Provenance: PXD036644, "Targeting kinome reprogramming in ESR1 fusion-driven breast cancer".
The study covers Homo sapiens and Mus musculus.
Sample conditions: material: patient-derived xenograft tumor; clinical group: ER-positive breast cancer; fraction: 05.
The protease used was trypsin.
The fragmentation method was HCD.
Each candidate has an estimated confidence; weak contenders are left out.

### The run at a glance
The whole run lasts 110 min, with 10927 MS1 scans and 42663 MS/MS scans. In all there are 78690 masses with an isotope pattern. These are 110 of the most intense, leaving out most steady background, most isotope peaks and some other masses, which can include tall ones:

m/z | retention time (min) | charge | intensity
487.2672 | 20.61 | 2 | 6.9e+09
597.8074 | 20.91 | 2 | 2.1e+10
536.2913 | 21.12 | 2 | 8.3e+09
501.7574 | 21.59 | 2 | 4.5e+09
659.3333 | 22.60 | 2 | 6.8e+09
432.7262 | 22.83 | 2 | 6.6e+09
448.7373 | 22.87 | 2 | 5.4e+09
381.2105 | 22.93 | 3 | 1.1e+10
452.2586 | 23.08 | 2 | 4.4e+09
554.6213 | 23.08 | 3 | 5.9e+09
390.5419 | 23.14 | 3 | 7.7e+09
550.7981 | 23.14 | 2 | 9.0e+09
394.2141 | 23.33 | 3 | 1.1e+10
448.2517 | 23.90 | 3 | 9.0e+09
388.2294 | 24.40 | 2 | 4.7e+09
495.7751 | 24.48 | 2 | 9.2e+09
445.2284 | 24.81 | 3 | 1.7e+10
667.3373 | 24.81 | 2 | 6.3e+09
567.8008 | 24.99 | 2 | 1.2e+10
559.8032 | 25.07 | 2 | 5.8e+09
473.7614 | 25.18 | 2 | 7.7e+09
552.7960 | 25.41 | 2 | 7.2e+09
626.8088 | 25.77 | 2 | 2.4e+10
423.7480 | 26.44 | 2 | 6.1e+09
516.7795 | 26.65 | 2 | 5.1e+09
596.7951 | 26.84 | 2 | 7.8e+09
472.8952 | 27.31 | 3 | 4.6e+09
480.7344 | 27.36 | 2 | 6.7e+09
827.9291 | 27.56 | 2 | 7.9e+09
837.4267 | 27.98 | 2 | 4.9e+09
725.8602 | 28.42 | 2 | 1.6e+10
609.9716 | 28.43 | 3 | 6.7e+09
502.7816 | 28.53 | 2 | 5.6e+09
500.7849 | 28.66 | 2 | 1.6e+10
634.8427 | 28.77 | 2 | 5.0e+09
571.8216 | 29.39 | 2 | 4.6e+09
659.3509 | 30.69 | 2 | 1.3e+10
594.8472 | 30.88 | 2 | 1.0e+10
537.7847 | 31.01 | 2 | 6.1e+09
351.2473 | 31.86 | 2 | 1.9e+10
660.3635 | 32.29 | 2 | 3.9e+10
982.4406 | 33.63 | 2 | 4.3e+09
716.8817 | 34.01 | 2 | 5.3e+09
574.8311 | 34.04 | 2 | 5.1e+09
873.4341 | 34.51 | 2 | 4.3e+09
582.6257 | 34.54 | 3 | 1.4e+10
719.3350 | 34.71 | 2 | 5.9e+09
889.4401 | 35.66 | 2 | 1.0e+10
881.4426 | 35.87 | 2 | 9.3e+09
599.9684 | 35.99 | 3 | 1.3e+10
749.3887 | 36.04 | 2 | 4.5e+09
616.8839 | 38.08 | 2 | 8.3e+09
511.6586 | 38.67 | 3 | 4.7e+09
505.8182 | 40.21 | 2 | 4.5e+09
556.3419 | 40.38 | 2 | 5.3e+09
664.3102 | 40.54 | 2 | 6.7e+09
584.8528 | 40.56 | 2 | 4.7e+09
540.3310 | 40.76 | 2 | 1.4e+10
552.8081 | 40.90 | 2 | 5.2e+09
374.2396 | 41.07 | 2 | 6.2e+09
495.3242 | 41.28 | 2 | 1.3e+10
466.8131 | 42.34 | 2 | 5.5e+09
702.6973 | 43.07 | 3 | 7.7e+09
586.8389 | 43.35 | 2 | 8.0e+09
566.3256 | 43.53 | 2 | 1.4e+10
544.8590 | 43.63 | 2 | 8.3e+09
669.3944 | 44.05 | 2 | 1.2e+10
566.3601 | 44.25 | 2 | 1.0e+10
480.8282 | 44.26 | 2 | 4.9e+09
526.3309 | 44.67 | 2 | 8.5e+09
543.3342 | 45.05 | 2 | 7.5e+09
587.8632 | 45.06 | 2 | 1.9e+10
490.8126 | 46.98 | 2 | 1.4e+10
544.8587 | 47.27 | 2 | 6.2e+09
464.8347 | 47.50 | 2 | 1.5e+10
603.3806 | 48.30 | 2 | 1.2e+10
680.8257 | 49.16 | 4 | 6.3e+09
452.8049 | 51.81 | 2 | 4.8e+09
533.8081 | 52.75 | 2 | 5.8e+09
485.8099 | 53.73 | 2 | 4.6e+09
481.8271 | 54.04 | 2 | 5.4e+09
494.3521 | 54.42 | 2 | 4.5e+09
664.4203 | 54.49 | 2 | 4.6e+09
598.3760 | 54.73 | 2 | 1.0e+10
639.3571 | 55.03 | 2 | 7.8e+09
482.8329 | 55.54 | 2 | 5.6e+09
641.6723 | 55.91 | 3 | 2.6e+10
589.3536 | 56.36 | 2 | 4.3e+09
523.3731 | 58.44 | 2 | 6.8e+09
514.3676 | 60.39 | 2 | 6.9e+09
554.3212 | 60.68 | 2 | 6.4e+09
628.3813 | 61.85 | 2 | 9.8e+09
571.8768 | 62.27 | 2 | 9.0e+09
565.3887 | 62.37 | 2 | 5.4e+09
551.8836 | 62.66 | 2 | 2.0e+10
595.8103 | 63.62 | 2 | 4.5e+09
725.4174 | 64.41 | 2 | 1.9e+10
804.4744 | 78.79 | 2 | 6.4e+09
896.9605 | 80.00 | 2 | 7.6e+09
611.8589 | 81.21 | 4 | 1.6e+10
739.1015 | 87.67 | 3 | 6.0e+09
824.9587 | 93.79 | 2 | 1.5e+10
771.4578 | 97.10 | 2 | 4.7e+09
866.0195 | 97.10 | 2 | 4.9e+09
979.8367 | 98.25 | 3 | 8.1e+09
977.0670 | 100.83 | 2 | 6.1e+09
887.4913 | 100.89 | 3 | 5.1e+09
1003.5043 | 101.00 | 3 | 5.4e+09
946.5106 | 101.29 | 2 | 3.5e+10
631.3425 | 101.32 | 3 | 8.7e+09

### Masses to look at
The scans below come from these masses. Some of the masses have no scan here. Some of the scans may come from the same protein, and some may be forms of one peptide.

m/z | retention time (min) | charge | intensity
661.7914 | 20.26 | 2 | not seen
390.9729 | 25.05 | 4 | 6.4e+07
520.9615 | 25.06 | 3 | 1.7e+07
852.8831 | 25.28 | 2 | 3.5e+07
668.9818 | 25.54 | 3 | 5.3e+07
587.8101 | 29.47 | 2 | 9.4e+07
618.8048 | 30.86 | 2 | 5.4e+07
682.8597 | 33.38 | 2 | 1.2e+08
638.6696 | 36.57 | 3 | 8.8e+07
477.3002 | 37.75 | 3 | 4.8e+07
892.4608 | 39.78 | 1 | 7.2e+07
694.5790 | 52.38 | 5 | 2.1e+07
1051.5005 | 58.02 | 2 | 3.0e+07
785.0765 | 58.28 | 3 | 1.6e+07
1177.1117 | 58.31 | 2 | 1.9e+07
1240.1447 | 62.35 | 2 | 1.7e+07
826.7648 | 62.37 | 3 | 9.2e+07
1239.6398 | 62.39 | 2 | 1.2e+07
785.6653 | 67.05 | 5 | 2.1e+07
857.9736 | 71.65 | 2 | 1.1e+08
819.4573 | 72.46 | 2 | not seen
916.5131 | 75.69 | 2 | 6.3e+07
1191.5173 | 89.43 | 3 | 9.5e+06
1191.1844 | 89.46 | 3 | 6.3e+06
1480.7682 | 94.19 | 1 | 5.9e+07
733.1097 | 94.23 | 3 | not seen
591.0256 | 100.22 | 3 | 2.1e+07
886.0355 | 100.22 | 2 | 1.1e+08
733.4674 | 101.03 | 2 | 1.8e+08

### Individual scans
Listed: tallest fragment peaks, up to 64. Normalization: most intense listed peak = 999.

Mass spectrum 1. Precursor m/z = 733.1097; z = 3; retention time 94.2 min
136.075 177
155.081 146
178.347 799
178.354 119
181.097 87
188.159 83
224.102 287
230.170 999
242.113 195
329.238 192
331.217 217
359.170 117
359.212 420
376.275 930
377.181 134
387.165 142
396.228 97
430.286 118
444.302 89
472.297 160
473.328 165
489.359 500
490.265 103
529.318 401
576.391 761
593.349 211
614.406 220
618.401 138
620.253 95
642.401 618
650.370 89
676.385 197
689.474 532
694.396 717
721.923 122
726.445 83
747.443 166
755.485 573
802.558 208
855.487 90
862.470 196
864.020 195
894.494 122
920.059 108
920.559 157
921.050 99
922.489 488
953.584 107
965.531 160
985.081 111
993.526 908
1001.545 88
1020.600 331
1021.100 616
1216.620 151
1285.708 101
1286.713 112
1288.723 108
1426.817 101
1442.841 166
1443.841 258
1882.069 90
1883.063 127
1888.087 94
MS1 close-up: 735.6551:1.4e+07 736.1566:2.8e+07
Top hit: (tmt)-ELGIIPTIIRDEELK(tmt) (99%)
Protein: Probable aminopeptidase NPEPL1 (NPEPL1, Q8NDH3)
Peak identities:
230.170: whole tag
331.217: a1
359.212: b1
376.275: y1
444.302: a2
472.297: b2
489.359: y2
529.318: b3
614.406: a4
618.401: y3
642.401: b4
721.923: y10^2+
747.443: y4
755.485: b5
862.470: y5
920.059: y14^2+
920.559: y14^2+ 13C
953.584: b7
1001.545: y6-NH3
1442.841: y10
1443.841: y10 13C
Probably mixed in: (tmt)-VTYTPMAPGSYLISIK(tmt)/3 at m/z 733.76, with b2 430.286, y3 576.391, b3 593.349, y4 689.474, b4 694.396, y5 802.558, b6 922.489, b7 993.526

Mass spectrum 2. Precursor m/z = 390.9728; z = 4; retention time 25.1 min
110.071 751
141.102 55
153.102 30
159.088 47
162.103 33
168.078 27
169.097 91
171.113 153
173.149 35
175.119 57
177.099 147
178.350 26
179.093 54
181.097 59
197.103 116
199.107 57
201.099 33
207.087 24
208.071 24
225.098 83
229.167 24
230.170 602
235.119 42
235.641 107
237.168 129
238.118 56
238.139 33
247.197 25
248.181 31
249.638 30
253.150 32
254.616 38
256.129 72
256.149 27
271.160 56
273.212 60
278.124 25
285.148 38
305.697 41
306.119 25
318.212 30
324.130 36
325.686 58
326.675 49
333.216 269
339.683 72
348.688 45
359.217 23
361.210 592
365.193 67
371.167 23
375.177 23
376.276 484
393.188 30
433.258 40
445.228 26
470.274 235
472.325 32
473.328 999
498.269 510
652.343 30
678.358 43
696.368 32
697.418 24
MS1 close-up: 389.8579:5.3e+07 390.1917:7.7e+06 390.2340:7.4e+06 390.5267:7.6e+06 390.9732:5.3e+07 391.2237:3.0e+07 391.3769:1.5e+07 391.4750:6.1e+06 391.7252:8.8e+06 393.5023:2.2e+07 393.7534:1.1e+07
Top hit: (tmt)-MHPTPASHPK(tmt) (99%)
Protein: Synergin gamma (SYNRG, Q9UMZ2)
Peak identities:
110.071: imm(H)
141.102: internal PA-CO
169.097: internal PA
171.113: internal PT-CO
181.097: internal PT-H2O
197.103: internal SH-CO
199.107: internal PT
207.087: internal SH-H2O
225.098: internal SH
230.170: whole tag
235.119: internal HP
237.168: y2^2+
238.118: internal PAS-H2O
249.638: b2^2+
256.129: internal PAS
305.697: y3^2+
333.216: a1
339.683: b4-H2O^2+
348.688: b4^2+
361.210: b1
376.276: y1
393.188: internal PASH
433.258: y6^2+
470.274: a2
473.328: y2
498.269: b2
678.358: b4-H2O
696.368: b4
697.418: y4

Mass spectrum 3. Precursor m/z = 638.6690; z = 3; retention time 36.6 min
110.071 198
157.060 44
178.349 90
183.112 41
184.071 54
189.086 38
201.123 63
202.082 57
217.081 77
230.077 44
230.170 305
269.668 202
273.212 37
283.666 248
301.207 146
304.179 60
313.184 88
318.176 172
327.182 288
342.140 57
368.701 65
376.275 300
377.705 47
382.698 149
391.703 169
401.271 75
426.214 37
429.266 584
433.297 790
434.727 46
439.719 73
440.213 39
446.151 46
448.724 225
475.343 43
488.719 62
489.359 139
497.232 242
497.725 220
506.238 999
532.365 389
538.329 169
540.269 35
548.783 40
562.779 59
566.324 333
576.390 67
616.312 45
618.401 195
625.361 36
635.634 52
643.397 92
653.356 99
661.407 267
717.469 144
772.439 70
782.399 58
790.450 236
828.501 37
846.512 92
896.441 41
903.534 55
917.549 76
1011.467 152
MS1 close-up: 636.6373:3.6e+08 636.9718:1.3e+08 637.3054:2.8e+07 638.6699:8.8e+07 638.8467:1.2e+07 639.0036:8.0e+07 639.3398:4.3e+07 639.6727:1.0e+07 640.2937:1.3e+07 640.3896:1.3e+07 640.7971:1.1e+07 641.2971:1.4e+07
Top hit: (tmt)-AQHSENDLEEVGK(tmt) (99%)
Protein: HEAT repeat-containing protein 1 (HEATR1, Q9H583)
Peak identities:
110.071: imm(H)
189.086: internal SE-CO
202.082: internal ND-CO
217.081: internal SE
230.077: internal ND
230.170: whole tag
273.212: a1
283.666: b3^2+
301.207: b1
318.176: b4-H2O^2+
327.182: b4^2+
376.275: y1
382.698: b5-H2O^2+
391.703: b5^2+
401.271: a2
429.266: b2
433.297: y2
439.719: b6-H2O^2+
440.213: b6-NH3^2+
446.151: internal SEND
448.724: b6^2+
497.232: b7-H2O^2+
497.725: b7-NH3^2+
506.238: b7^2+
532.365: y3
538.329: a3
562.779: b8^2+
566.324: b3
625.361: a4
643.397: y4-H2O
653.356: b4
661.407: y4
772.439: y5-H2O
782.399: b5
790.450: y5
896.441: b6
903.534: y6
1011.467: b7

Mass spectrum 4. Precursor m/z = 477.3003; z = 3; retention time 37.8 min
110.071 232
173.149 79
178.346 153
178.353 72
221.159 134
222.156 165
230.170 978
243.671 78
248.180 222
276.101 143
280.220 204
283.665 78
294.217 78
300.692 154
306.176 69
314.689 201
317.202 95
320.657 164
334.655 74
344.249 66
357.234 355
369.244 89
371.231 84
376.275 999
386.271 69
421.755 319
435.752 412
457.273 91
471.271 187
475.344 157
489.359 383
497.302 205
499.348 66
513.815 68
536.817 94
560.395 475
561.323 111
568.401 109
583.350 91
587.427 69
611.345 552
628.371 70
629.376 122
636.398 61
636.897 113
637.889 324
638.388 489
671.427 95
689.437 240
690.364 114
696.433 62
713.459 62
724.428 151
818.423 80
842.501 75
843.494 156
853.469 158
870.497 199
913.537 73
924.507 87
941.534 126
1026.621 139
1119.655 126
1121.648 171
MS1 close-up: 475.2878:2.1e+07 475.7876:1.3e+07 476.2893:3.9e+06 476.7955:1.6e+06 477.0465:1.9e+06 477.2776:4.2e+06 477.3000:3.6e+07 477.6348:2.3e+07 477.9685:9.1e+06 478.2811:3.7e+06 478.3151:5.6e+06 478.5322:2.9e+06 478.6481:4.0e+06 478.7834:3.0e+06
Top hit: (tmt)-RQNLEALK(tmt) (99%)
Protein: Kelch domain-containing protein 7A (KLHDC7A, Q5VTJ3)
Peak identities:
230.170: whole tag
306.176: b3-NH3^2+
314.689: b3^2+
371.231: b4^2+
376.275: y1
386.271: b1
435.752: b5^2+
471.271: b6^2+
489.359: y2
497.302: b2-NH3
513.815: y7-H2O^2+
560.395: y3
611.345: b3-NH3
628.371: b3
671.427: y4-H2O
689.437: y4
724.428: b4-NH3
842.501: a5
853.469: b5-NH3
870.497: b5
913.537: a6
924.507: b6-NH3
941.534: b6
1026.621: y7-H2O

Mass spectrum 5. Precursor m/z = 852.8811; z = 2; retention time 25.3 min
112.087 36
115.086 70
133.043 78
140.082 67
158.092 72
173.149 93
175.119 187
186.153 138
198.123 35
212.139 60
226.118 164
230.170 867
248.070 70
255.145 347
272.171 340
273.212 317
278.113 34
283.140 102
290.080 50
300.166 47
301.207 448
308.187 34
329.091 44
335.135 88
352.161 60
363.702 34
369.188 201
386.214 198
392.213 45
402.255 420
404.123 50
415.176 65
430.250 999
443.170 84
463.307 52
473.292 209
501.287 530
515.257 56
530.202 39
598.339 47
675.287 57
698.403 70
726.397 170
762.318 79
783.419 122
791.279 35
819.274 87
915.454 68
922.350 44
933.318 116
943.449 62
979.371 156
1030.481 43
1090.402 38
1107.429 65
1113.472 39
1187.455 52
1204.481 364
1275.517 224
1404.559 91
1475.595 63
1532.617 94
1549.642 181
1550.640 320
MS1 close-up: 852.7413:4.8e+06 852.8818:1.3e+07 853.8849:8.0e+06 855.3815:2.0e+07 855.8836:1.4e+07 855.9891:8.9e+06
Top hit: (tmt)-AEAPQGC(cam)SC(cam)ENPR (99%)
Protein: Kelch domain-containing protein 7A (KLHDC7A, Q5VTJ3)
Peak identities:
112.087: imm(R-NH3)
133.043: imm(C(cam))
158.092: y1-NH3
175.119: y1
198.123: internal PQ-CO
226.118: internal PQ
230.170: whole tag
248.070: internal C(cam)S
255.145: y2-NH3
272.171: y2
273.212: a1
283.140: internal PQG
290.080: internal C(cam)E
301.207: b1
369.188: y3-NH3
386.214: y3
402.255: a2
404.123: internal C(cam)EN
430.250: b2
443.170: internal PQGC(cam)
473.292: a3
501.287: b3
515.257: y4
530.202: internal PQGC(cam)S
598.339: b4
675.287: y5
698.403: a5
726.397: b5
762.318: y6
783.419: b6
915.454: a7
922.350: y7
943.449: b7
979.371: y8
1030.481: b8
1090.402: y9-NH3
1107.429: y9
1187.455: y10-NH3
1204.481: y10
1275.517: y11
1404.559: y12

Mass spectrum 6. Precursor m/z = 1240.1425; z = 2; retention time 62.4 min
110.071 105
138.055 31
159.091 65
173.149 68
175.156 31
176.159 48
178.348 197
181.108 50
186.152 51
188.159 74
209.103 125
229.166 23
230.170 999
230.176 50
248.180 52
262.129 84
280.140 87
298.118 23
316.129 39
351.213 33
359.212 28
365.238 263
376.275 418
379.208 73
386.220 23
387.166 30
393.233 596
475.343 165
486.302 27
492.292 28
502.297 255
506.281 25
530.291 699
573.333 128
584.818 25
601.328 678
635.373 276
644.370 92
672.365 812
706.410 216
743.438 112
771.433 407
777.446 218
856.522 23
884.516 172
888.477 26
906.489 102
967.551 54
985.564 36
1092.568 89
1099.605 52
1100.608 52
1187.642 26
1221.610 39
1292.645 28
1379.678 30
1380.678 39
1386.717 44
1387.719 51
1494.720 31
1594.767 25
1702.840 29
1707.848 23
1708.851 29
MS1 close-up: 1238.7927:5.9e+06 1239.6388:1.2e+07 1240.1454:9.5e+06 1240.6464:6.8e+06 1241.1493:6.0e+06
Top hit: (tmt)-YHAAVLTNSAEWEAAC(cam)VK(tmt) picked at isotope +1 (90%)
Protein: Probable aminopeptidase NPEPL1 (NPEPL1, Q8NDH3)
Peak identities:
110.071: imm(H)
159.091: imm(W)
181.108: internal HA-CO
209.103: internal HA
230.170: whole tag
280.140: internal HAA
298.118: internal EW-H2O
316.129: internal EW
365.238: a1
376.275: y1
379.208: internal HAAV
387.166: internal AEW
393.233: b1
475.343: y2
502.297: a2
530.291: b2
573.333: a3
584.818: b9-H2O^2+
601.328: b3
635.373: y3
644.370: a4
672.365: b4
706.410: y4
743.438: a5
771.433: b5
777.446: y5
856.522: a6
884.516: b6
888.477: y6-H2O
906.489: y6
967.551: b7-H2O
985.564: b7
1092.568: y7
1099.605: b8
1100.608: b8 13C
1221.610: y8
1292.645: y9
1379.678: y10
1380.678: y10 13C
1386.717: b11
1387.719: b11 13C
1594.767: y12
1707.848: y13
1708.851: y13 13C

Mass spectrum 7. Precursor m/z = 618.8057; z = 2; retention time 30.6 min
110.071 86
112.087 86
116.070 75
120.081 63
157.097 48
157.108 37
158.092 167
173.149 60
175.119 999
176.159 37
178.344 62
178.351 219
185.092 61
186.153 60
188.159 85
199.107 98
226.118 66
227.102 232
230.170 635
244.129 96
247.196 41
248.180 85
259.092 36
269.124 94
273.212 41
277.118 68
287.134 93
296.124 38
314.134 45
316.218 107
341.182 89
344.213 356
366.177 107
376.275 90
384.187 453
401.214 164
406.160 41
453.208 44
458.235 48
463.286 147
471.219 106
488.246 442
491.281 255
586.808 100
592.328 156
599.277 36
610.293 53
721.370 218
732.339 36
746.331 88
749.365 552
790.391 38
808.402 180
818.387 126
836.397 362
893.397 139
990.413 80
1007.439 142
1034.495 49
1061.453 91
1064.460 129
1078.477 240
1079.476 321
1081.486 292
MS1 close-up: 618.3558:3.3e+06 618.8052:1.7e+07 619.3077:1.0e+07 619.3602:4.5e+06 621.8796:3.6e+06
Top hit: (tmt)-NFEESPER (98%)
Protein: Protein lin-54 homolog (LIN54, Q6MZP7)
Peak identities:
112.087: imm(R-NH3)
120.081: imm(F)
157.097: internal SP-CO
157.108: y1-H2O
158.092: y1-NH3
175.119: y1
185.092: internal SP
199.107: internal PE-CO
227.102: internal PE
230.170: whole tag
259.092: internal EE
277.118: internal FE
287.134: y2-NH3
296.124: internal ESP-H2O
314.134: internal ESP
316.218: a1
344.213: b1
384.187: y3-NH3
401.214: y3
406.160: internal FEE
463.286: a2
471.219: y4-NH3
488.246: y4
491.281: b2
592.328: a3
599.277: y5-H2O
610.293: prec-NH3^2+
721.370: a4
732.339: b4-NH3
746.331: y6
749.365: b4
808.402: a5
818.387: b5-H2O
836.397: b5
893.397: y7

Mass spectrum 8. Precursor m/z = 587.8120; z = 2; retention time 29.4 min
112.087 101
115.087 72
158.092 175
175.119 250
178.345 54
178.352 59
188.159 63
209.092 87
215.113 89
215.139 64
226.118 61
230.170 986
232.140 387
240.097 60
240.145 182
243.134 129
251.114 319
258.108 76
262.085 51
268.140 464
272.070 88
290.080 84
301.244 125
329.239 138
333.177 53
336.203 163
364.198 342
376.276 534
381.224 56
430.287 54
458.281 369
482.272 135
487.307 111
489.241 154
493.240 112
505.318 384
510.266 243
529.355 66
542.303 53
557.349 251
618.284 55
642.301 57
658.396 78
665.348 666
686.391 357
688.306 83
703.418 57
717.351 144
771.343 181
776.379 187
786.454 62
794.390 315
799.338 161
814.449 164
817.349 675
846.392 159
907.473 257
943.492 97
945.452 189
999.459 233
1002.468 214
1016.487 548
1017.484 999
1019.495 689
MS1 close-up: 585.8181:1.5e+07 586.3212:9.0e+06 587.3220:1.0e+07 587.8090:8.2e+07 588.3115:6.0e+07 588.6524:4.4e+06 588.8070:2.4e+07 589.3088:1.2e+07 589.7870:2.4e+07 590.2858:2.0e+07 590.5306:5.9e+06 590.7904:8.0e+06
Top hit: (tmt)-VEVEQEGR (90%)
Protein: Fc receptor-like S, scavenger receptor (Fcrl2, Q91YK7, Mus musculus)
Peak identities:
112.087: imm(R-NH3)
158.092: y1-NH3
175.119: y1
215.113: y2-NH3
230.170: whole tag
232.140: y2
301.244: a1
329.239: b1
430.287: a2
458.281: b2
489.241: y4
529.355: a3
557.349: b3
618.284: y5
658.396: a4
686.391: b4
717.351: y6
786.454: a5
814.449: b5
846.392: y7
943.492: b6

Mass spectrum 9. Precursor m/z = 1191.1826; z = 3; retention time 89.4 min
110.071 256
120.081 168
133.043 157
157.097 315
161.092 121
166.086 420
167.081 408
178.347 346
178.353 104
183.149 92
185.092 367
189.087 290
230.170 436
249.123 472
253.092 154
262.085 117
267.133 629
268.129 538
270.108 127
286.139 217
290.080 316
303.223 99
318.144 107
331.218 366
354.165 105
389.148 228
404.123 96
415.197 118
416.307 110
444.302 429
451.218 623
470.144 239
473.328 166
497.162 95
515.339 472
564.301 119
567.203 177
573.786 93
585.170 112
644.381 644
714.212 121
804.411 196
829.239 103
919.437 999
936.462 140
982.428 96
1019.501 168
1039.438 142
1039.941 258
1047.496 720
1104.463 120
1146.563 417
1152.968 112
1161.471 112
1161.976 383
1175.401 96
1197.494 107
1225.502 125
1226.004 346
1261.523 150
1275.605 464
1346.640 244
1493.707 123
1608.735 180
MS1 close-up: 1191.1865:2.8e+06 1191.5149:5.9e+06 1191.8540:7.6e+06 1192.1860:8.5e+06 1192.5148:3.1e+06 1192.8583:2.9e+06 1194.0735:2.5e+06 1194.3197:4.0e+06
Top hit: (tmt)-TLAEC(cam)DQVEAFDC(cam)GHDEDAGAVC(cam)EVLPSTF (99%)
Protein: Fc receptor-like S, scavenger receptor (Fcrl2, Q91YK7, Mus musculus)
Peak identities:
110.071: imm(H)
120.081: imm(F)
133.043: imm(C(cam))
157.097: internal PS-CO
161.092: internal ST-CO
166.086: y1
167.081: internal PS-H2O
185.092: internal PS
189.087: internal ST
230.170: whole tag
249.123: y2-H2O
253.092: internal HD
262.085: internal EC(cam)-CO
267.133: y2
268.129: internal PST-H2O
286.139: internal PST
290.080: internal EC(cam)
303.223: a1
331.218: b1
354.165: y3
389.148: internal VC(cam)E
404.123: internal C(cam)DQ
416.307: a2
444.302: b2
451.218: y4
470.144: internal DC(cam)GH
497.162: internal HDED
515.339: b3
564.301: y5
644.381: b4
804.411: b5
919.437: b6
1019.501: a7
1039.438: b16^2+
1039.941: b16^2+ 13C
1047.496: b7
1146.563: b8
1152.968: b18-NH3^2+
1161.471: b18^2+
1225.502: b20^2+
1226.004: b20^2+ 13C
1275.605: b9
1346.640: b10
1493.707: b11
1608.735: b12

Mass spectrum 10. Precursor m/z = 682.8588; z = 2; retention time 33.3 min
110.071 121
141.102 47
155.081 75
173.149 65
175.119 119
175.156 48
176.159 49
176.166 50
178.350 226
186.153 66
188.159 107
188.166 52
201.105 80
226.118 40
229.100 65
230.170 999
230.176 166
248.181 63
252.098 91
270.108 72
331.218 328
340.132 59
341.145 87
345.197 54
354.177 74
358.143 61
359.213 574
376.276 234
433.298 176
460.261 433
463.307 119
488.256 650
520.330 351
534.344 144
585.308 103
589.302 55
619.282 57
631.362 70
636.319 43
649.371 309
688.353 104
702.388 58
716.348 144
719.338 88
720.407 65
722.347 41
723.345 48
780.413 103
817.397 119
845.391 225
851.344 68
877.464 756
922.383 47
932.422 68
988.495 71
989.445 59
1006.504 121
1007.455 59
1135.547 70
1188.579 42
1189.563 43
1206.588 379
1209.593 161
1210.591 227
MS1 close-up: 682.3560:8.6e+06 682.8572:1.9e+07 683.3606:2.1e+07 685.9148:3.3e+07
Top hit: (tmt)-EEPMESGK(tmt) (99%)
Protein: Anoctamin-10 (ANO10, Q9NW15)
Peak identities:
201.105: internal PM-CO
229.100: internal PM
230.170: whole tag
331.218: a1
340.132: internal EPM-H2O
358.143: internal EPM
359.213: b1
376.276: y1
433.298: y2
460.261: a2
488.256: b2
520.330: y3
585.308: b3
631.362: y4-H2O
649.371: y4
688.353: a4
716.348: b4
780.413: y5
817.397: a5
845.391: b5
877.464: y6
932.422: b6
988.495: y7-H2O
989.445: b7
1006.504: y7

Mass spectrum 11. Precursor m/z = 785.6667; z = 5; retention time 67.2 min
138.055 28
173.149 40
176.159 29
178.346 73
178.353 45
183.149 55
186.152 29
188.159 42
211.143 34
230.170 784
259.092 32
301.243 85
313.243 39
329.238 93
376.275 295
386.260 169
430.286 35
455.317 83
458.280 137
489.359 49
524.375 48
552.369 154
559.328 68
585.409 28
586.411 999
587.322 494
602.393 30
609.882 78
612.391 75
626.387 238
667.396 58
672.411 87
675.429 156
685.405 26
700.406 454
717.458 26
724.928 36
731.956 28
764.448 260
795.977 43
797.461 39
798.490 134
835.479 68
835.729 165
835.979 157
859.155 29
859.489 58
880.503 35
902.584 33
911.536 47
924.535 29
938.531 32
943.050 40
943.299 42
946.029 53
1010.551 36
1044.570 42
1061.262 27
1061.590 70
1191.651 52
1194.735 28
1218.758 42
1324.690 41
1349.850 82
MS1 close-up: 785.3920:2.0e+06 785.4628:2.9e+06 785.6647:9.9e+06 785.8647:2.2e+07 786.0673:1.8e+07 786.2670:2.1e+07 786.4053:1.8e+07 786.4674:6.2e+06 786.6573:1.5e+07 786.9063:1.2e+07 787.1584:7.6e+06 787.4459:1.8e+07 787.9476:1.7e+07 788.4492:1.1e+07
Top hit: (tmt)-VEELPPK(tmt)PLEQGDETPK(tmt)PPK(tmt)PDPLK(tmt) (99%)
Protein: Protein PRRC2A (PRRC2A, P48634)
Peak identities:
183.149: internal LP-CO
211.143: internal LP
230.170: whole tag
259.092: internal EE
301.243: a1
329.238: b1
376.275: y1
430.286: a2
455.317: internal PK(tmt)
458.280: b2
489.359: y2
552.369: internal PPK(tmt)
559.328: a3
586.411: y3
587.322: b3
626.387: b7^2+
667.396: internal PK(tmt)PD
672.411: a4
675.429: y8^2+
685.405: internal ETPK(tmt)
700.406: b4
764.448: internal PPK(tmt)PD
795.977: b10^2+
797.461: b5
798.490: y5
859.155: b17^3+
859.489: b17^3+ 13C
902.584: y10^2+
946.029: b13^2+
1010.551: b14^2+
1349.850: y8

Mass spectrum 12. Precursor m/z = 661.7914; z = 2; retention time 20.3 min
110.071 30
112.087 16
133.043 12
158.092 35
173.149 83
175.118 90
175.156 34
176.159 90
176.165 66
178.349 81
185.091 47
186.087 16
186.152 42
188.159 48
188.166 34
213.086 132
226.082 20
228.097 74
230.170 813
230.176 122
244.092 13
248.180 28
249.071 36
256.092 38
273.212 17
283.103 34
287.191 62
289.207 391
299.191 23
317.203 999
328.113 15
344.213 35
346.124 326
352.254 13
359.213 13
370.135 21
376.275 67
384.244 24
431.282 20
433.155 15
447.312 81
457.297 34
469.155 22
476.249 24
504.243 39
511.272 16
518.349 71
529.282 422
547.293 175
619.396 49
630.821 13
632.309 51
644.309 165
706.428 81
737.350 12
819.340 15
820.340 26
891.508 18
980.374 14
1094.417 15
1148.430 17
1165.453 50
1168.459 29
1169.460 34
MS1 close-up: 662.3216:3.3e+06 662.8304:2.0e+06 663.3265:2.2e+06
Top hit: (tmt)-NC(cam)PSNC(cam)GER (90%)
Protein: Ubiquitin carboxyl-terminal hydrolase 54 (USP54, Q70EL1)
Peak identities:
112.087: imm(R-NH3)
133.043: imm(C(cam))
158.092: y1-NH3
175.118: y1
230.170: whole tag
344.213: b1
476.249: a2
504.243: b2
819.340: y7

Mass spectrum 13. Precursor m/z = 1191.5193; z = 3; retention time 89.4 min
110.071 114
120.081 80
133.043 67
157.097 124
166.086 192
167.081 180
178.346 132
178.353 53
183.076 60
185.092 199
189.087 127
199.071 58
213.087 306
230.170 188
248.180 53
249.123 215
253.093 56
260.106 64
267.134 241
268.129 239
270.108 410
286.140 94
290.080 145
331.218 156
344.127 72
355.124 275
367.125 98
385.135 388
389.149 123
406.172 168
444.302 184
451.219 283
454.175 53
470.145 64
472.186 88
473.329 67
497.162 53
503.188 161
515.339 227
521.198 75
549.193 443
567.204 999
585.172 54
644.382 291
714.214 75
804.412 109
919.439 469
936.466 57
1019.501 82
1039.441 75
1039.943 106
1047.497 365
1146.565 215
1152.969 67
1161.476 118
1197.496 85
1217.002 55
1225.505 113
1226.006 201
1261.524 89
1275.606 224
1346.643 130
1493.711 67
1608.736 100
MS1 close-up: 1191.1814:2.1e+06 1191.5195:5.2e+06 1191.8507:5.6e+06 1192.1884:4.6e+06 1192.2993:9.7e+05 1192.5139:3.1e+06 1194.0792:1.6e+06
Top hit: (tmt)-TLAEC(cam)DQVEAFDC(cam)GHDEDAGAVC(cam)EVLPSTF picked at isotope +1 (99%)
Protein: Fc receptor-like S, scavenger receptor (Fcrl2, Q91YK7, Mus musculus)
Peak identities:
110.071: imm(H)
120.081: imm(F)
133.043: imm(C(cam))
166.086: y1
230.170: whole tag
249.123: y2-H2O
267.134: y2
268.129: internal PST-H2O
286.140: internal PST
331.218: b1
389.149: internal VC(cam)E
444.302: b2
451.219: y4
470.145: internal DC(cam)GH
497.162: internal HDED
503.188: internal C(cam)DQV
515.339: b3
644.382: b4
804.412: b5
919.439: b6
1019.501: a7
1039.441: b16^2+
1039.943: b16^2+ 13C
1047.497: b7
1146.565: b8
1152.969: b18-NH3^2+
1161.476: b18^2+
1217.002: b20-NH3^2+
1225.505: b20^2+
1226.006: b20^2+ 13C
1275.606: b9
1346.643: b10
1493.711: b11
1608.736: b12

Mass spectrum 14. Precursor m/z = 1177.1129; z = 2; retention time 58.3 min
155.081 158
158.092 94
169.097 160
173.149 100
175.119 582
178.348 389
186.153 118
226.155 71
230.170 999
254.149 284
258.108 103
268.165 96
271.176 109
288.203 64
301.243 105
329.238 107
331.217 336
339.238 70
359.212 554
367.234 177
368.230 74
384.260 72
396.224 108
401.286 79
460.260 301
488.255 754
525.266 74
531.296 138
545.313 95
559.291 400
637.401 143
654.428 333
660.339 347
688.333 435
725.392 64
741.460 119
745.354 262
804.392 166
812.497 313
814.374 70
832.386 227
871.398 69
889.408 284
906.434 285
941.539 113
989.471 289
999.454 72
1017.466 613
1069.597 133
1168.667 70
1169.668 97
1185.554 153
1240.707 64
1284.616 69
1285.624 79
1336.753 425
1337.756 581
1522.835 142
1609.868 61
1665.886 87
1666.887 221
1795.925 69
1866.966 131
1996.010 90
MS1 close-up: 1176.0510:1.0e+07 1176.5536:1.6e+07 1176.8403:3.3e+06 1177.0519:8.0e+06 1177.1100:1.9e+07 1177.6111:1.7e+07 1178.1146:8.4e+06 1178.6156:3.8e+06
Top hit: (tmt)-EEAEGSGQPAVQEASPGVLLR (99%)
Protein: Kelch domain-containing protein 7A (KLHDC7A, Q5VTJ3)
Peak identities:
155.081: internal PG
158.092: y1-NH3
169.097: internal PA
175.119: y1
230.170: whole tag
254.149: internal PGV
258.108: internal QE
268.165: internal PAV
271.176: y2-NH3
288.203: y2
331.217: a1
359.212: b1
367.234: internal PGVL
384.260: y3-NH3
396.224: internal QPAV
401.286: y3
460.260: a2
488.255: b2
525.266: internal PAVQE
531.296: a3
559.291: b3
637.401: y6-NH3
654.428: y6
660.339: a4
688.333: b4
741.460: y7
745.354: b5
804.392: a6
812.497: y8
814.374: b6-H2O
832.386: b6
871.398: b7-H2O
889.408: b7
941.539: y9
989.471: a8
999.454: b8-H2O
1017.466: b8
1069.597: y10
1168.667: y11
1169.668: y11 13C
1185.554: b10
1284.616: b11
1285.624: b11 13C
1336.753: y13
1337.756: y13 13C
1665.886: y17

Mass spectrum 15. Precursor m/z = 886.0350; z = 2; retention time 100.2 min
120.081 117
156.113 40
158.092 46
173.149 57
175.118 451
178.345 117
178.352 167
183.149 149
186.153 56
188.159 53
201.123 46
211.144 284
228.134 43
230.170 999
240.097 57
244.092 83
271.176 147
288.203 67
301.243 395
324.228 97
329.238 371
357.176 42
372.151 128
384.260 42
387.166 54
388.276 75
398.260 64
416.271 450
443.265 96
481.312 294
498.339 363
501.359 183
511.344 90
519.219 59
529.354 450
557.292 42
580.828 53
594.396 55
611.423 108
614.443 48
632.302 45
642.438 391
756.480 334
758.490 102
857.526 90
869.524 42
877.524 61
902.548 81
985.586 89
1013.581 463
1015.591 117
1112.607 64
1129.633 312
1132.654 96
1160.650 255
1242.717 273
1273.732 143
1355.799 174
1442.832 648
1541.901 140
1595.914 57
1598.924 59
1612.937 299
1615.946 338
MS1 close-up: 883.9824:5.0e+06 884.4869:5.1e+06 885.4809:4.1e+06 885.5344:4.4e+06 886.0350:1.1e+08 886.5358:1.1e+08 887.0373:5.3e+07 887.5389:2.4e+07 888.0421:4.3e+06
Top hit: (tmt)-VSLLNEQFLPLIR (99%)
Protein: HEAT repeat-containing protein 1 (HEATR1, Q9H583)
Peak identities:
120.081: imm(F)
158.092: y1-NH3
175.118: y1
183.149: internal LP-CO
201.123: internal SL
211.144: internal LP
228.134: internal LN
230.170: whole tag
244.092: internal NE
271.176: y2-NH3
288.203: y2
301.243: a1
324.228: internal LPL
329.238: b1
357.176: internal LNE
372.151: internal NEQ
384.260: y3-NH3
388.276: a2
398.260: b2-H2O
416.271: b2
481.312: y4-NH3
498.339: y4
501.359: a3
511.344: b3-H2O
519.219: internal NEQF
529.354: b3
594.396: y5-NH3
611.423: y5
614.443: a4
642.438: b4
756.480: b5
758.490: y6
869.524: y7-NH3
877.524: prec-NH3^2+
985.586: a7
1013.581: b7
1015.591: y8
1112.607: y9-NH3
1129.633: y9
1132.654: a8
1160.650: b8
1242.717: y10
1273.732: b9
1355.799: y11
1442.832: y12

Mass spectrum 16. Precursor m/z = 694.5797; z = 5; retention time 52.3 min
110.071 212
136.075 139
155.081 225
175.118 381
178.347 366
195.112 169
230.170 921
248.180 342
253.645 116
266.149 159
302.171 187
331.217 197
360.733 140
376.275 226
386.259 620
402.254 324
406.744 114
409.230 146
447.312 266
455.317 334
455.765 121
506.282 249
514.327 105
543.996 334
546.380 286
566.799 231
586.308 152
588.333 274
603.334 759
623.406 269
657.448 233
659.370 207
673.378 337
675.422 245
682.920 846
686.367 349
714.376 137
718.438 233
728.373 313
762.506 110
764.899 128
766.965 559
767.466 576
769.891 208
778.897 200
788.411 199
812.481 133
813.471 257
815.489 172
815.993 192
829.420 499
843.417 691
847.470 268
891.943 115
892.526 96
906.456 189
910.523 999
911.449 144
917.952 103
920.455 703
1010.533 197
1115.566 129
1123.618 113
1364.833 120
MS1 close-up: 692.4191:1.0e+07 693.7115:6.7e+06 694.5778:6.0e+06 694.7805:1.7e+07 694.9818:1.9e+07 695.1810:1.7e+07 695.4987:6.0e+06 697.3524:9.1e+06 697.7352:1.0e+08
Top hit: (tmt)-TAWAETSRPPETEPGPPAPK(tmt)PPLPPPHR (99%)
Protein: Protein PRRC2A (PRRC2A, P48634)
Peak identities:
110.071: imm(H)
155.081: internal PG
175.118: y1
195.112: internal PP
230.170: whole tag
253.645: y4^2+
266.149: internal PPA
302.171: y5^2+
331.217: b1
402.254: b2
409.230: y3
455.317: internal PK(tmt)
455.765: y8^2+
506.282: y4
543.996: y13^3+
566.799: b8^2+
586.308: y5-NH3
588.333: b3
603.334: y5
623.406: internal PAPK(tmt)
659.370: b4
682.920: y10^2+
718.438: y11^2+
728.373: b11^2+
762.506: internal PK(tmt)PPL
766.965: y12^2+
767.466: y12^2+ 13C
769.891: b12-H2O^2+
778.897: b12^2+
788.411: b5
813.471: y7
815.489: y13^2+
815.993: y13^2+ 13C
843.417: b13^2+
891.943: b14^2+
892.526: y15^2+
910.523: y8
911.449: b15-H2O^2+
920.455: b15^2+
1115.566: b8-NH3
1364.833: y10

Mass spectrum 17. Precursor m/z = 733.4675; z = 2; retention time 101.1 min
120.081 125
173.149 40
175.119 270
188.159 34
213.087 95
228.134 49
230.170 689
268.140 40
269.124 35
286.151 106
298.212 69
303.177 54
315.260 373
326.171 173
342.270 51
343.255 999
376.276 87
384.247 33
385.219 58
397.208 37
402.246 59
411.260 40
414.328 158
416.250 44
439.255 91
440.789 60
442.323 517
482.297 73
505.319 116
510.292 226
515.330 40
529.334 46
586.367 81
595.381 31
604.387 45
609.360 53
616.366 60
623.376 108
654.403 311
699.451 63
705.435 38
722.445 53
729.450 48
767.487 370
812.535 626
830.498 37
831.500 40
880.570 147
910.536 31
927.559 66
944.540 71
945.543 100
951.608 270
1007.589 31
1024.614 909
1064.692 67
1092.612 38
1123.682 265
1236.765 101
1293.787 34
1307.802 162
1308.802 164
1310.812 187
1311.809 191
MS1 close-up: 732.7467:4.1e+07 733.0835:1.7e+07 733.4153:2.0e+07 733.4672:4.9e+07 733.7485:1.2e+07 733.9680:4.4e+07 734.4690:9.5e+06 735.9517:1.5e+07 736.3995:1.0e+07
Top hit: (tmt)-LVPDLLAIVQR (99%)
Protein: HEAT repeat-containing protein 1 (HEATR1, Q9H583)
Peak identities:
175.119: y1
213.087: internal PD
228.134: internal VQ
230.170: whole tag
286.151: y2-NH3
298.212: internal LLA
303.177: y2
315.260: a1
326.171: internal PDL
343.255: b1
385.219: y3-NH3
402.246: y3
414.328: a2
439.255: internal PDLL
442.323: b2
510.292: internal PDLLA
515.330: y4
586.367: y5
623.376: internal PDLLAI
654.403: b4
699.451: y6
767.487: b5
812.535: y7
880.570: b6
910.536: y8-NH3
927.559: y8
951.608: b7
1007.589: y9-NH3
1024.614: y9
1064.692: b8
1123.682: y10

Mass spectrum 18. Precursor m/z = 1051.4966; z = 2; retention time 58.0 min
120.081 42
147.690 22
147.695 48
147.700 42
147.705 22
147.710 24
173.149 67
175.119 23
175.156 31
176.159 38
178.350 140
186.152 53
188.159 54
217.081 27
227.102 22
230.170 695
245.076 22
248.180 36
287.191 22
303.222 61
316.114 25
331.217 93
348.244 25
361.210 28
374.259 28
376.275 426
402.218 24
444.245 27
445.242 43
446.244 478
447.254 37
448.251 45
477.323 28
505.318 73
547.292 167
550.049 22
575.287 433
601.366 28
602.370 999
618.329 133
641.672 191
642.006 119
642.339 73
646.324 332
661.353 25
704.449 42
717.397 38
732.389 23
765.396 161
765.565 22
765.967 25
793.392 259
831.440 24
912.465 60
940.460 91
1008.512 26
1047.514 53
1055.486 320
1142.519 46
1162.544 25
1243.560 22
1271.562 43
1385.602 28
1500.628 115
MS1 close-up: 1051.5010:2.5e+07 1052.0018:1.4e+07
Top hit: (tmt)-TDEAFFDSENDPEK(tmt) (99%)
Protein: HEAT repeat-containing protein 1 (HEATR1, Q9H583)
Peak identities:
120.081: imm(F)
217.081: internal SE
227.102: internal PE
230.170: whole tag
245.076: internal DE
303.222: a1
316.114: internal DEA
331.217: b1
376.275: y1
446.244: b2
505.318: y2
547.292: a3
575.287: b3
602.370: y3
618.329: a4
646.324: b4
717.397: y4
765.396: a5
793.392: b5
831.440: y5
912.465: a6
940.460: b6
1047.514: y7
1055.486: b7
1142.519: b8
1162.544: y8
1243.560: a9
1271.562: b9
1385.602: b10
1500.628: b11

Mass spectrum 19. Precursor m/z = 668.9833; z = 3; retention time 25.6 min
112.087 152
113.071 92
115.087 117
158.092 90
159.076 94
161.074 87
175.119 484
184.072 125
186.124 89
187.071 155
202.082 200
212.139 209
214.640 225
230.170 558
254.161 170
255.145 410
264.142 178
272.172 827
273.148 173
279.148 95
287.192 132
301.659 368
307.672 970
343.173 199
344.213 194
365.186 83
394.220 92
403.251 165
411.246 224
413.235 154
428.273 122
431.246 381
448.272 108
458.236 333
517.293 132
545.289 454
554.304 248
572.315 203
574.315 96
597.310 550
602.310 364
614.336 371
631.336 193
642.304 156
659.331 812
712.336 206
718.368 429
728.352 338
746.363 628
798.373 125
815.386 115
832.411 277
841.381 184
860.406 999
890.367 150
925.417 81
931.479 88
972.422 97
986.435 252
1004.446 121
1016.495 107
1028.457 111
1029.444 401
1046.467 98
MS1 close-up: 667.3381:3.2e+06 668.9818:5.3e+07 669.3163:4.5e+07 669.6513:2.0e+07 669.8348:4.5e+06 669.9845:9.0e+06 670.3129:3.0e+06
Top hit: (tmt)-GGSNGGSNVGMEDGERPR (99%)
Protein: Protein PRRC2A (PRRC2A, P48634)
Peak identities:
112.087: imm(R-NH3)
158.092: y1-NH3
159.076: internal GE-CO
175.119: y1
184.072: internal SN-H2O
187.071: internal GE
202.082: internal SN
214.640: y3^2+
230.170: whole tag
254.161: y2-H2O
255.145: y2-NH3
272.172: y2
287.192: b1
307.672: y5^2+
343.173: internal GER
344.213: b2
365.186: y6^2+
403.251: a3
411.246: y3-NH3
413.235: b3-H2O
428.273: y3
431.246: b3
517.293: a4
545.289: b4
574.315: a5
597.310: y5-NH3
602.310: b5
614.336: y5
631.336: a6
642.304: b6-NH3
659.331: b6
712.336: y6-NH3
718.368: a7
728.352: b7-H2O
746.363: b7
832.411: a8
841.381: y7-NH3
860.406: b8
972.422: y8-NH3
1016.495: b10
1028.457: y9-H2O
1029.444: y9-NH3
1046.467: y9

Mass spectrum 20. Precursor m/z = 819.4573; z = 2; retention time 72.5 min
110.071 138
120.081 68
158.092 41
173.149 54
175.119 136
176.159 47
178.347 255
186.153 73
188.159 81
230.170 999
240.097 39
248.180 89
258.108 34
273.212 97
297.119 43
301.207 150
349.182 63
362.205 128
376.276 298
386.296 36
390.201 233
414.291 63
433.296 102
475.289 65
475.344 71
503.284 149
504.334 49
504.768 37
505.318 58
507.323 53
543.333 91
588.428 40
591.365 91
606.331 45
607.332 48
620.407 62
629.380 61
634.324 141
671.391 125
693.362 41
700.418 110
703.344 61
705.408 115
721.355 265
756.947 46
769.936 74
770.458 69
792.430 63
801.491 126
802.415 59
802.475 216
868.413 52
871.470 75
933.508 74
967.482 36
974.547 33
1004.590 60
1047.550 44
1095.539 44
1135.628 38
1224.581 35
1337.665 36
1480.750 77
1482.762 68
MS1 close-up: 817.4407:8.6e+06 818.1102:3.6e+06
Top hit: (tmt)-C(cam)LMSVINSAGK(tmt) (99%)
Protein: Protein lin-54 homolog (LIN54, Q6MZP7)
Peak identities:
230.170: whole tag
362.205: a1
376.276: y1
390.201: b1
433.296: y2
475.289: a2
503.284: b2
504.334: y3
591.365: y4
606.331: a3
634.324: b3
693.362: a4
703.344: b4-H2O
705.408: y5
721.355: b4
802.415: b5-H2O
933.508: b6
1004.590: y8
1047.550: b7
1135.628: y9

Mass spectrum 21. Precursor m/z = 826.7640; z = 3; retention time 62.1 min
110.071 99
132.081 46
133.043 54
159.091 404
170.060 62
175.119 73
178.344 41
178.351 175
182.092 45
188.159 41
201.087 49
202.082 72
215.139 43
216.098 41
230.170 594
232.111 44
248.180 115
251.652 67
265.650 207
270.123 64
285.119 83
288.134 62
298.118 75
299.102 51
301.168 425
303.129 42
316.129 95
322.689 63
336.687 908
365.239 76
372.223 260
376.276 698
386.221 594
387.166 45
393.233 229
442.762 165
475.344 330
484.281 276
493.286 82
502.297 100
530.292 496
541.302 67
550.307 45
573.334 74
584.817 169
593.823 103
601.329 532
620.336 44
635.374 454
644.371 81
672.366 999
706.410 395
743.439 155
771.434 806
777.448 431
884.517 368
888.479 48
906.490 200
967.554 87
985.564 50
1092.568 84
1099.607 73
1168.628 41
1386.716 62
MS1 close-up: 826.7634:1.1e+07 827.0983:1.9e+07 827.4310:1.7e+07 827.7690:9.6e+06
Top hit: (tmt)-YHAAVLTNSAEWEAAC(cam)VK(tmt) (99%)
Protein: Probable aminopeptidase NPEPL1 (NPEPL1, Q8NDH3)
Peak identities:
110.071: imm(H)
133.043: imm(C(cam))
159.091: imm(W)
201.087: internal AE
202.082: internal NS
215.139: internal LT
216.098: internal TN
230.170: whole tag
265.650: b2^2+
285.119: internal TNS-H2O
288.134: internal EW-CO
298.118: internal EW-H2O
301.168: b3^2+
303.129: internal TNS
316.129: internal EW
336.687: b4^2+
365.239: a1
376.276: y1
386.221: b5^2+
387.166: internal AEW
393.233: b1
442.762: b6^2+
475.344: y2
484.281: b7-H2O^2+
493.286: b7^2+
502.297: a2
530.292: b2
541.302: b8-H2O^2+
550.307: b8^2+
573.334: a3
584.817: b9-H2O^2+
593.823: b9^2+
601.329: b3
620.336: b10-H2O^2+
635.374: y3
644.371: a4
672.366: b4
706.410: y4
743.439: a5
771.434: b5
777.448: y5
884.517: b6
888.479: y6-H2O
906.490: y6
967.554: b7-H2O
985.564: b7
1092.568: y7
1099.607: b8
1168.628: b9-H2O
1386.716: b11

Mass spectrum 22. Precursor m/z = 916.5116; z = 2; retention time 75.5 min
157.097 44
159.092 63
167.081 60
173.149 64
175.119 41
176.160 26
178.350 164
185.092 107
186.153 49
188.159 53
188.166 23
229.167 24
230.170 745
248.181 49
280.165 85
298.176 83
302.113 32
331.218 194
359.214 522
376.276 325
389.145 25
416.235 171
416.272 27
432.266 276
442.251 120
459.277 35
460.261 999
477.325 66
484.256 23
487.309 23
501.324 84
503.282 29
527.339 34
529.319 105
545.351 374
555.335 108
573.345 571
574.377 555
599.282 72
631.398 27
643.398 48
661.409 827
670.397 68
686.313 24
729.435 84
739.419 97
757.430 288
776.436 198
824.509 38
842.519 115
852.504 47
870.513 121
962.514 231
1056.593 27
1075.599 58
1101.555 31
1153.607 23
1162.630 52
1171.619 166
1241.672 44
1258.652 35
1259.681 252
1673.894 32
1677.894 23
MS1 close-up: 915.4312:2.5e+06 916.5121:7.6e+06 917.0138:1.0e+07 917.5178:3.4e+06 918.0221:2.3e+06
Top hit: (tmt)-ETLPSIWDSPTK(tmt) (99%)
Protein: Dolichyl-phosphate beta-glucosyltransferase (ALG5, Q9Y673)
Peak identities:
157.097: internal PS-CO
159.092: imm(W)
167.081: internal PS-H2O
185.092: internal PS
230.170: whole tag
280.165: internal LPS-H2O
298.176: internal LPS
302.113: internal WD
331.218: a1
359.214: b1
376.276: y1
389.145: internal WDS
432.266: a2
442.251: b2-H2O
460.261: b2
477.325: y2
484.256: internal PSIW
545.351: a3
555.335: b3-H2O
573.345: b3
574.377: y3
599.282: internal PSIWD
643.398: y4-H2O
661.409: y4
670.397: b4
686.313: internal PSIWDS
729.435: a5
739.419: b5-H2O
757.430: b5
776.436: y5
842.519: a6
852.504: b6-H2O
870.513: b6
962.514: y6
1056.593: b7
1075.599: y7
1153.607: b8-H2O
1162.630: y8
1171.619: b8
1241.672: y9-H2O
1258.652: b9
1259.681: y9

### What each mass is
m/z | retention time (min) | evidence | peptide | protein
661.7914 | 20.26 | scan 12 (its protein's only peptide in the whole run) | (tmt)-NC(cam)PSNC(cam)GER | USP54 (rests on one peptide)
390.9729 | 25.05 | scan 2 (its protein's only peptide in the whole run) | (tmt)-MHPTPASHPK(tmt) | SYNRG (rests on one peptide)
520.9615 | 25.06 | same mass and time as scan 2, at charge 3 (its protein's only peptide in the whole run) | (tmt)-MHPTPASHPK(tmt) | SYNRG (rests on one peptide)
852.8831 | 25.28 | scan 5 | (tmt)-AEAPQGC(cam)SC(cam)ENPR | KLHDC7A
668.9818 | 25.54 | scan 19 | (tmt)-GGSNGGSNVGMEDGERPR | PRRC2A
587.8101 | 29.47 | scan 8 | (tmt)-VEVEQEGR | Fcrl2
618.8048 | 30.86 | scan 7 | (tmt)-NFEESPER | LIN54
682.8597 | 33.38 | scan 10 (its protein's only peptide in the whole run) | (tmt)-EEPMESGK(tmt) | ANO10 (rests on one peptide)
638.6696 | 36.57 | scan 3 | (tmt)-AQHSENDLEEVGK(tmt) | HEATR1
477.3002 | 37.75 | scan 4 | (tmt)-RQNLEALK(tmt) | KLHDC7A
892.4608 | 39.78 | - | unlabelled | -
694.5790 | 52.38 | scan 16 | (tmt)-TAWAETSRPPETEPGPPAPK(tmt)PPLPPPHR | PRRC2A
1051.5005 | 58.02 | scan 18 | (tmt)-TDEAFFDSENDPEK(tmt) | HEATR1
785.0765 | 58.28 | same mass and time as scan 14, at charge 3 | (tmt)-EEAEGSGQPAVQEASPGVLLR | KLHDC7A
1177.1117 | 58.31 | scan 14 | (tmt)-EEAEGSGQPAVQEASPGVLLR | KLHDC7A
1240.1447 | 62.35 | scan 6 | (tmt)-YHAAVLTNSAEWEAAC(cam)VK(tmt) picked at isotope +1 | NPEPL1
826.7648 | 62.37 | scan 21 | (tmt)-YHAAVLTNSAEWEAAC(cam)VK(tmt) | NPEPL1
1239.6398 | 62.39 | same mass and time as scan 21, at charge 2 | (tmt)-YHAAVLTNSAEWEAAC(cam)VK(tmt) | NPEPL1
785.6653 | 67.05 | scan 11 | (tmt)-VEELPPK(tmt)PLEQGDETPK(tmt)PPK(tmt)PDPLK(tmt) | PRRC2A
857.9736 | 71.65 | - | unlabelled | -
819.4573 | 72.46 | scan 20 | (tmt)-C(cam)LMSVINSAGK(tmt) | LIN54
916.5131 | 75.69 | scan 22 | (tmt)-ETLPSIWDSPTK(tmt) | ALG5
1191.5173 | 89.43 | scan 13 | (tmt)-TLAEC(cam)DQVEAFDC(cam)GHDEDAGAVC(cam)EVLPSTF picked at isotope +1 | Fcrl2
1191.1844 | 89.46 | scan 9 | (tmt)-TLAEC(cam)DQVEAFDC(cam)GHDEDAGAVC(cam)EVLPSTF | Fcrl2
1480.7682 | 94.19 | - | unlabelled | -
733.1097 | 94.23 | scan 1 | (tmt)-ELGIIPTIIRDEELK(tmt) | NPEPL1
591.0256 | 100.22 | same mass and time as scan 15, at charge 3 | (tmt)-VSLLNEQFLPLIR | HEATR1
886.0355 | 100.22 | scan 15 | (tmt)-VSLLNEQFLPLIR | HEATR1
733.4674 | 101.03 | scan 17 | (tmt)-LVPDLLAIVQR | HEATR1

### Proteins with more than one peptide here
- Scans 1, 6 and 21: 2 peptides of Probable aminopeptidase NPEPL1 (NPEPL1, Q8NDH3). These scans cover residues 207-221 and 382-399 of its 523 residues.
- Scans 3, 15, 17 and 18: 4 peptides of HEAT repeat-containing protein 1 (HEATR1, Q9H583). These scans cover residues 418-430, 1644-1654, 1879-1891 and 1974-1987 of its 2144 residues.
- Scans 4, 5 and 14: 3 peptides of Kelch domain-containing protein 7A (KLHDC7A, Q5VTJ3). These scans cover residues 58-78, 89-101 and 444-451 of its 777 residues.
- Scans 7 and 20: 2 peptides of Protein lin-54 homolog (LIN54, Q6MZP7). These scans cover residues 631-638 and 729-739 of its 749 residues.
- Scans 8, 9 and 13: 2 peptides of Fc receptor-like S, scavenger receptor (Fcrl2, Q91YK7, Mus musculus). These scans cover residues 415-422 and 480-509 of its 509 residues.
- Scans 11, 16 and 19: 3 peptides of Protein PRRC2A (PRRC2A, P48634). These scans cover residues 390-417, 961-985 and 1224-1241 of its 2157 residues.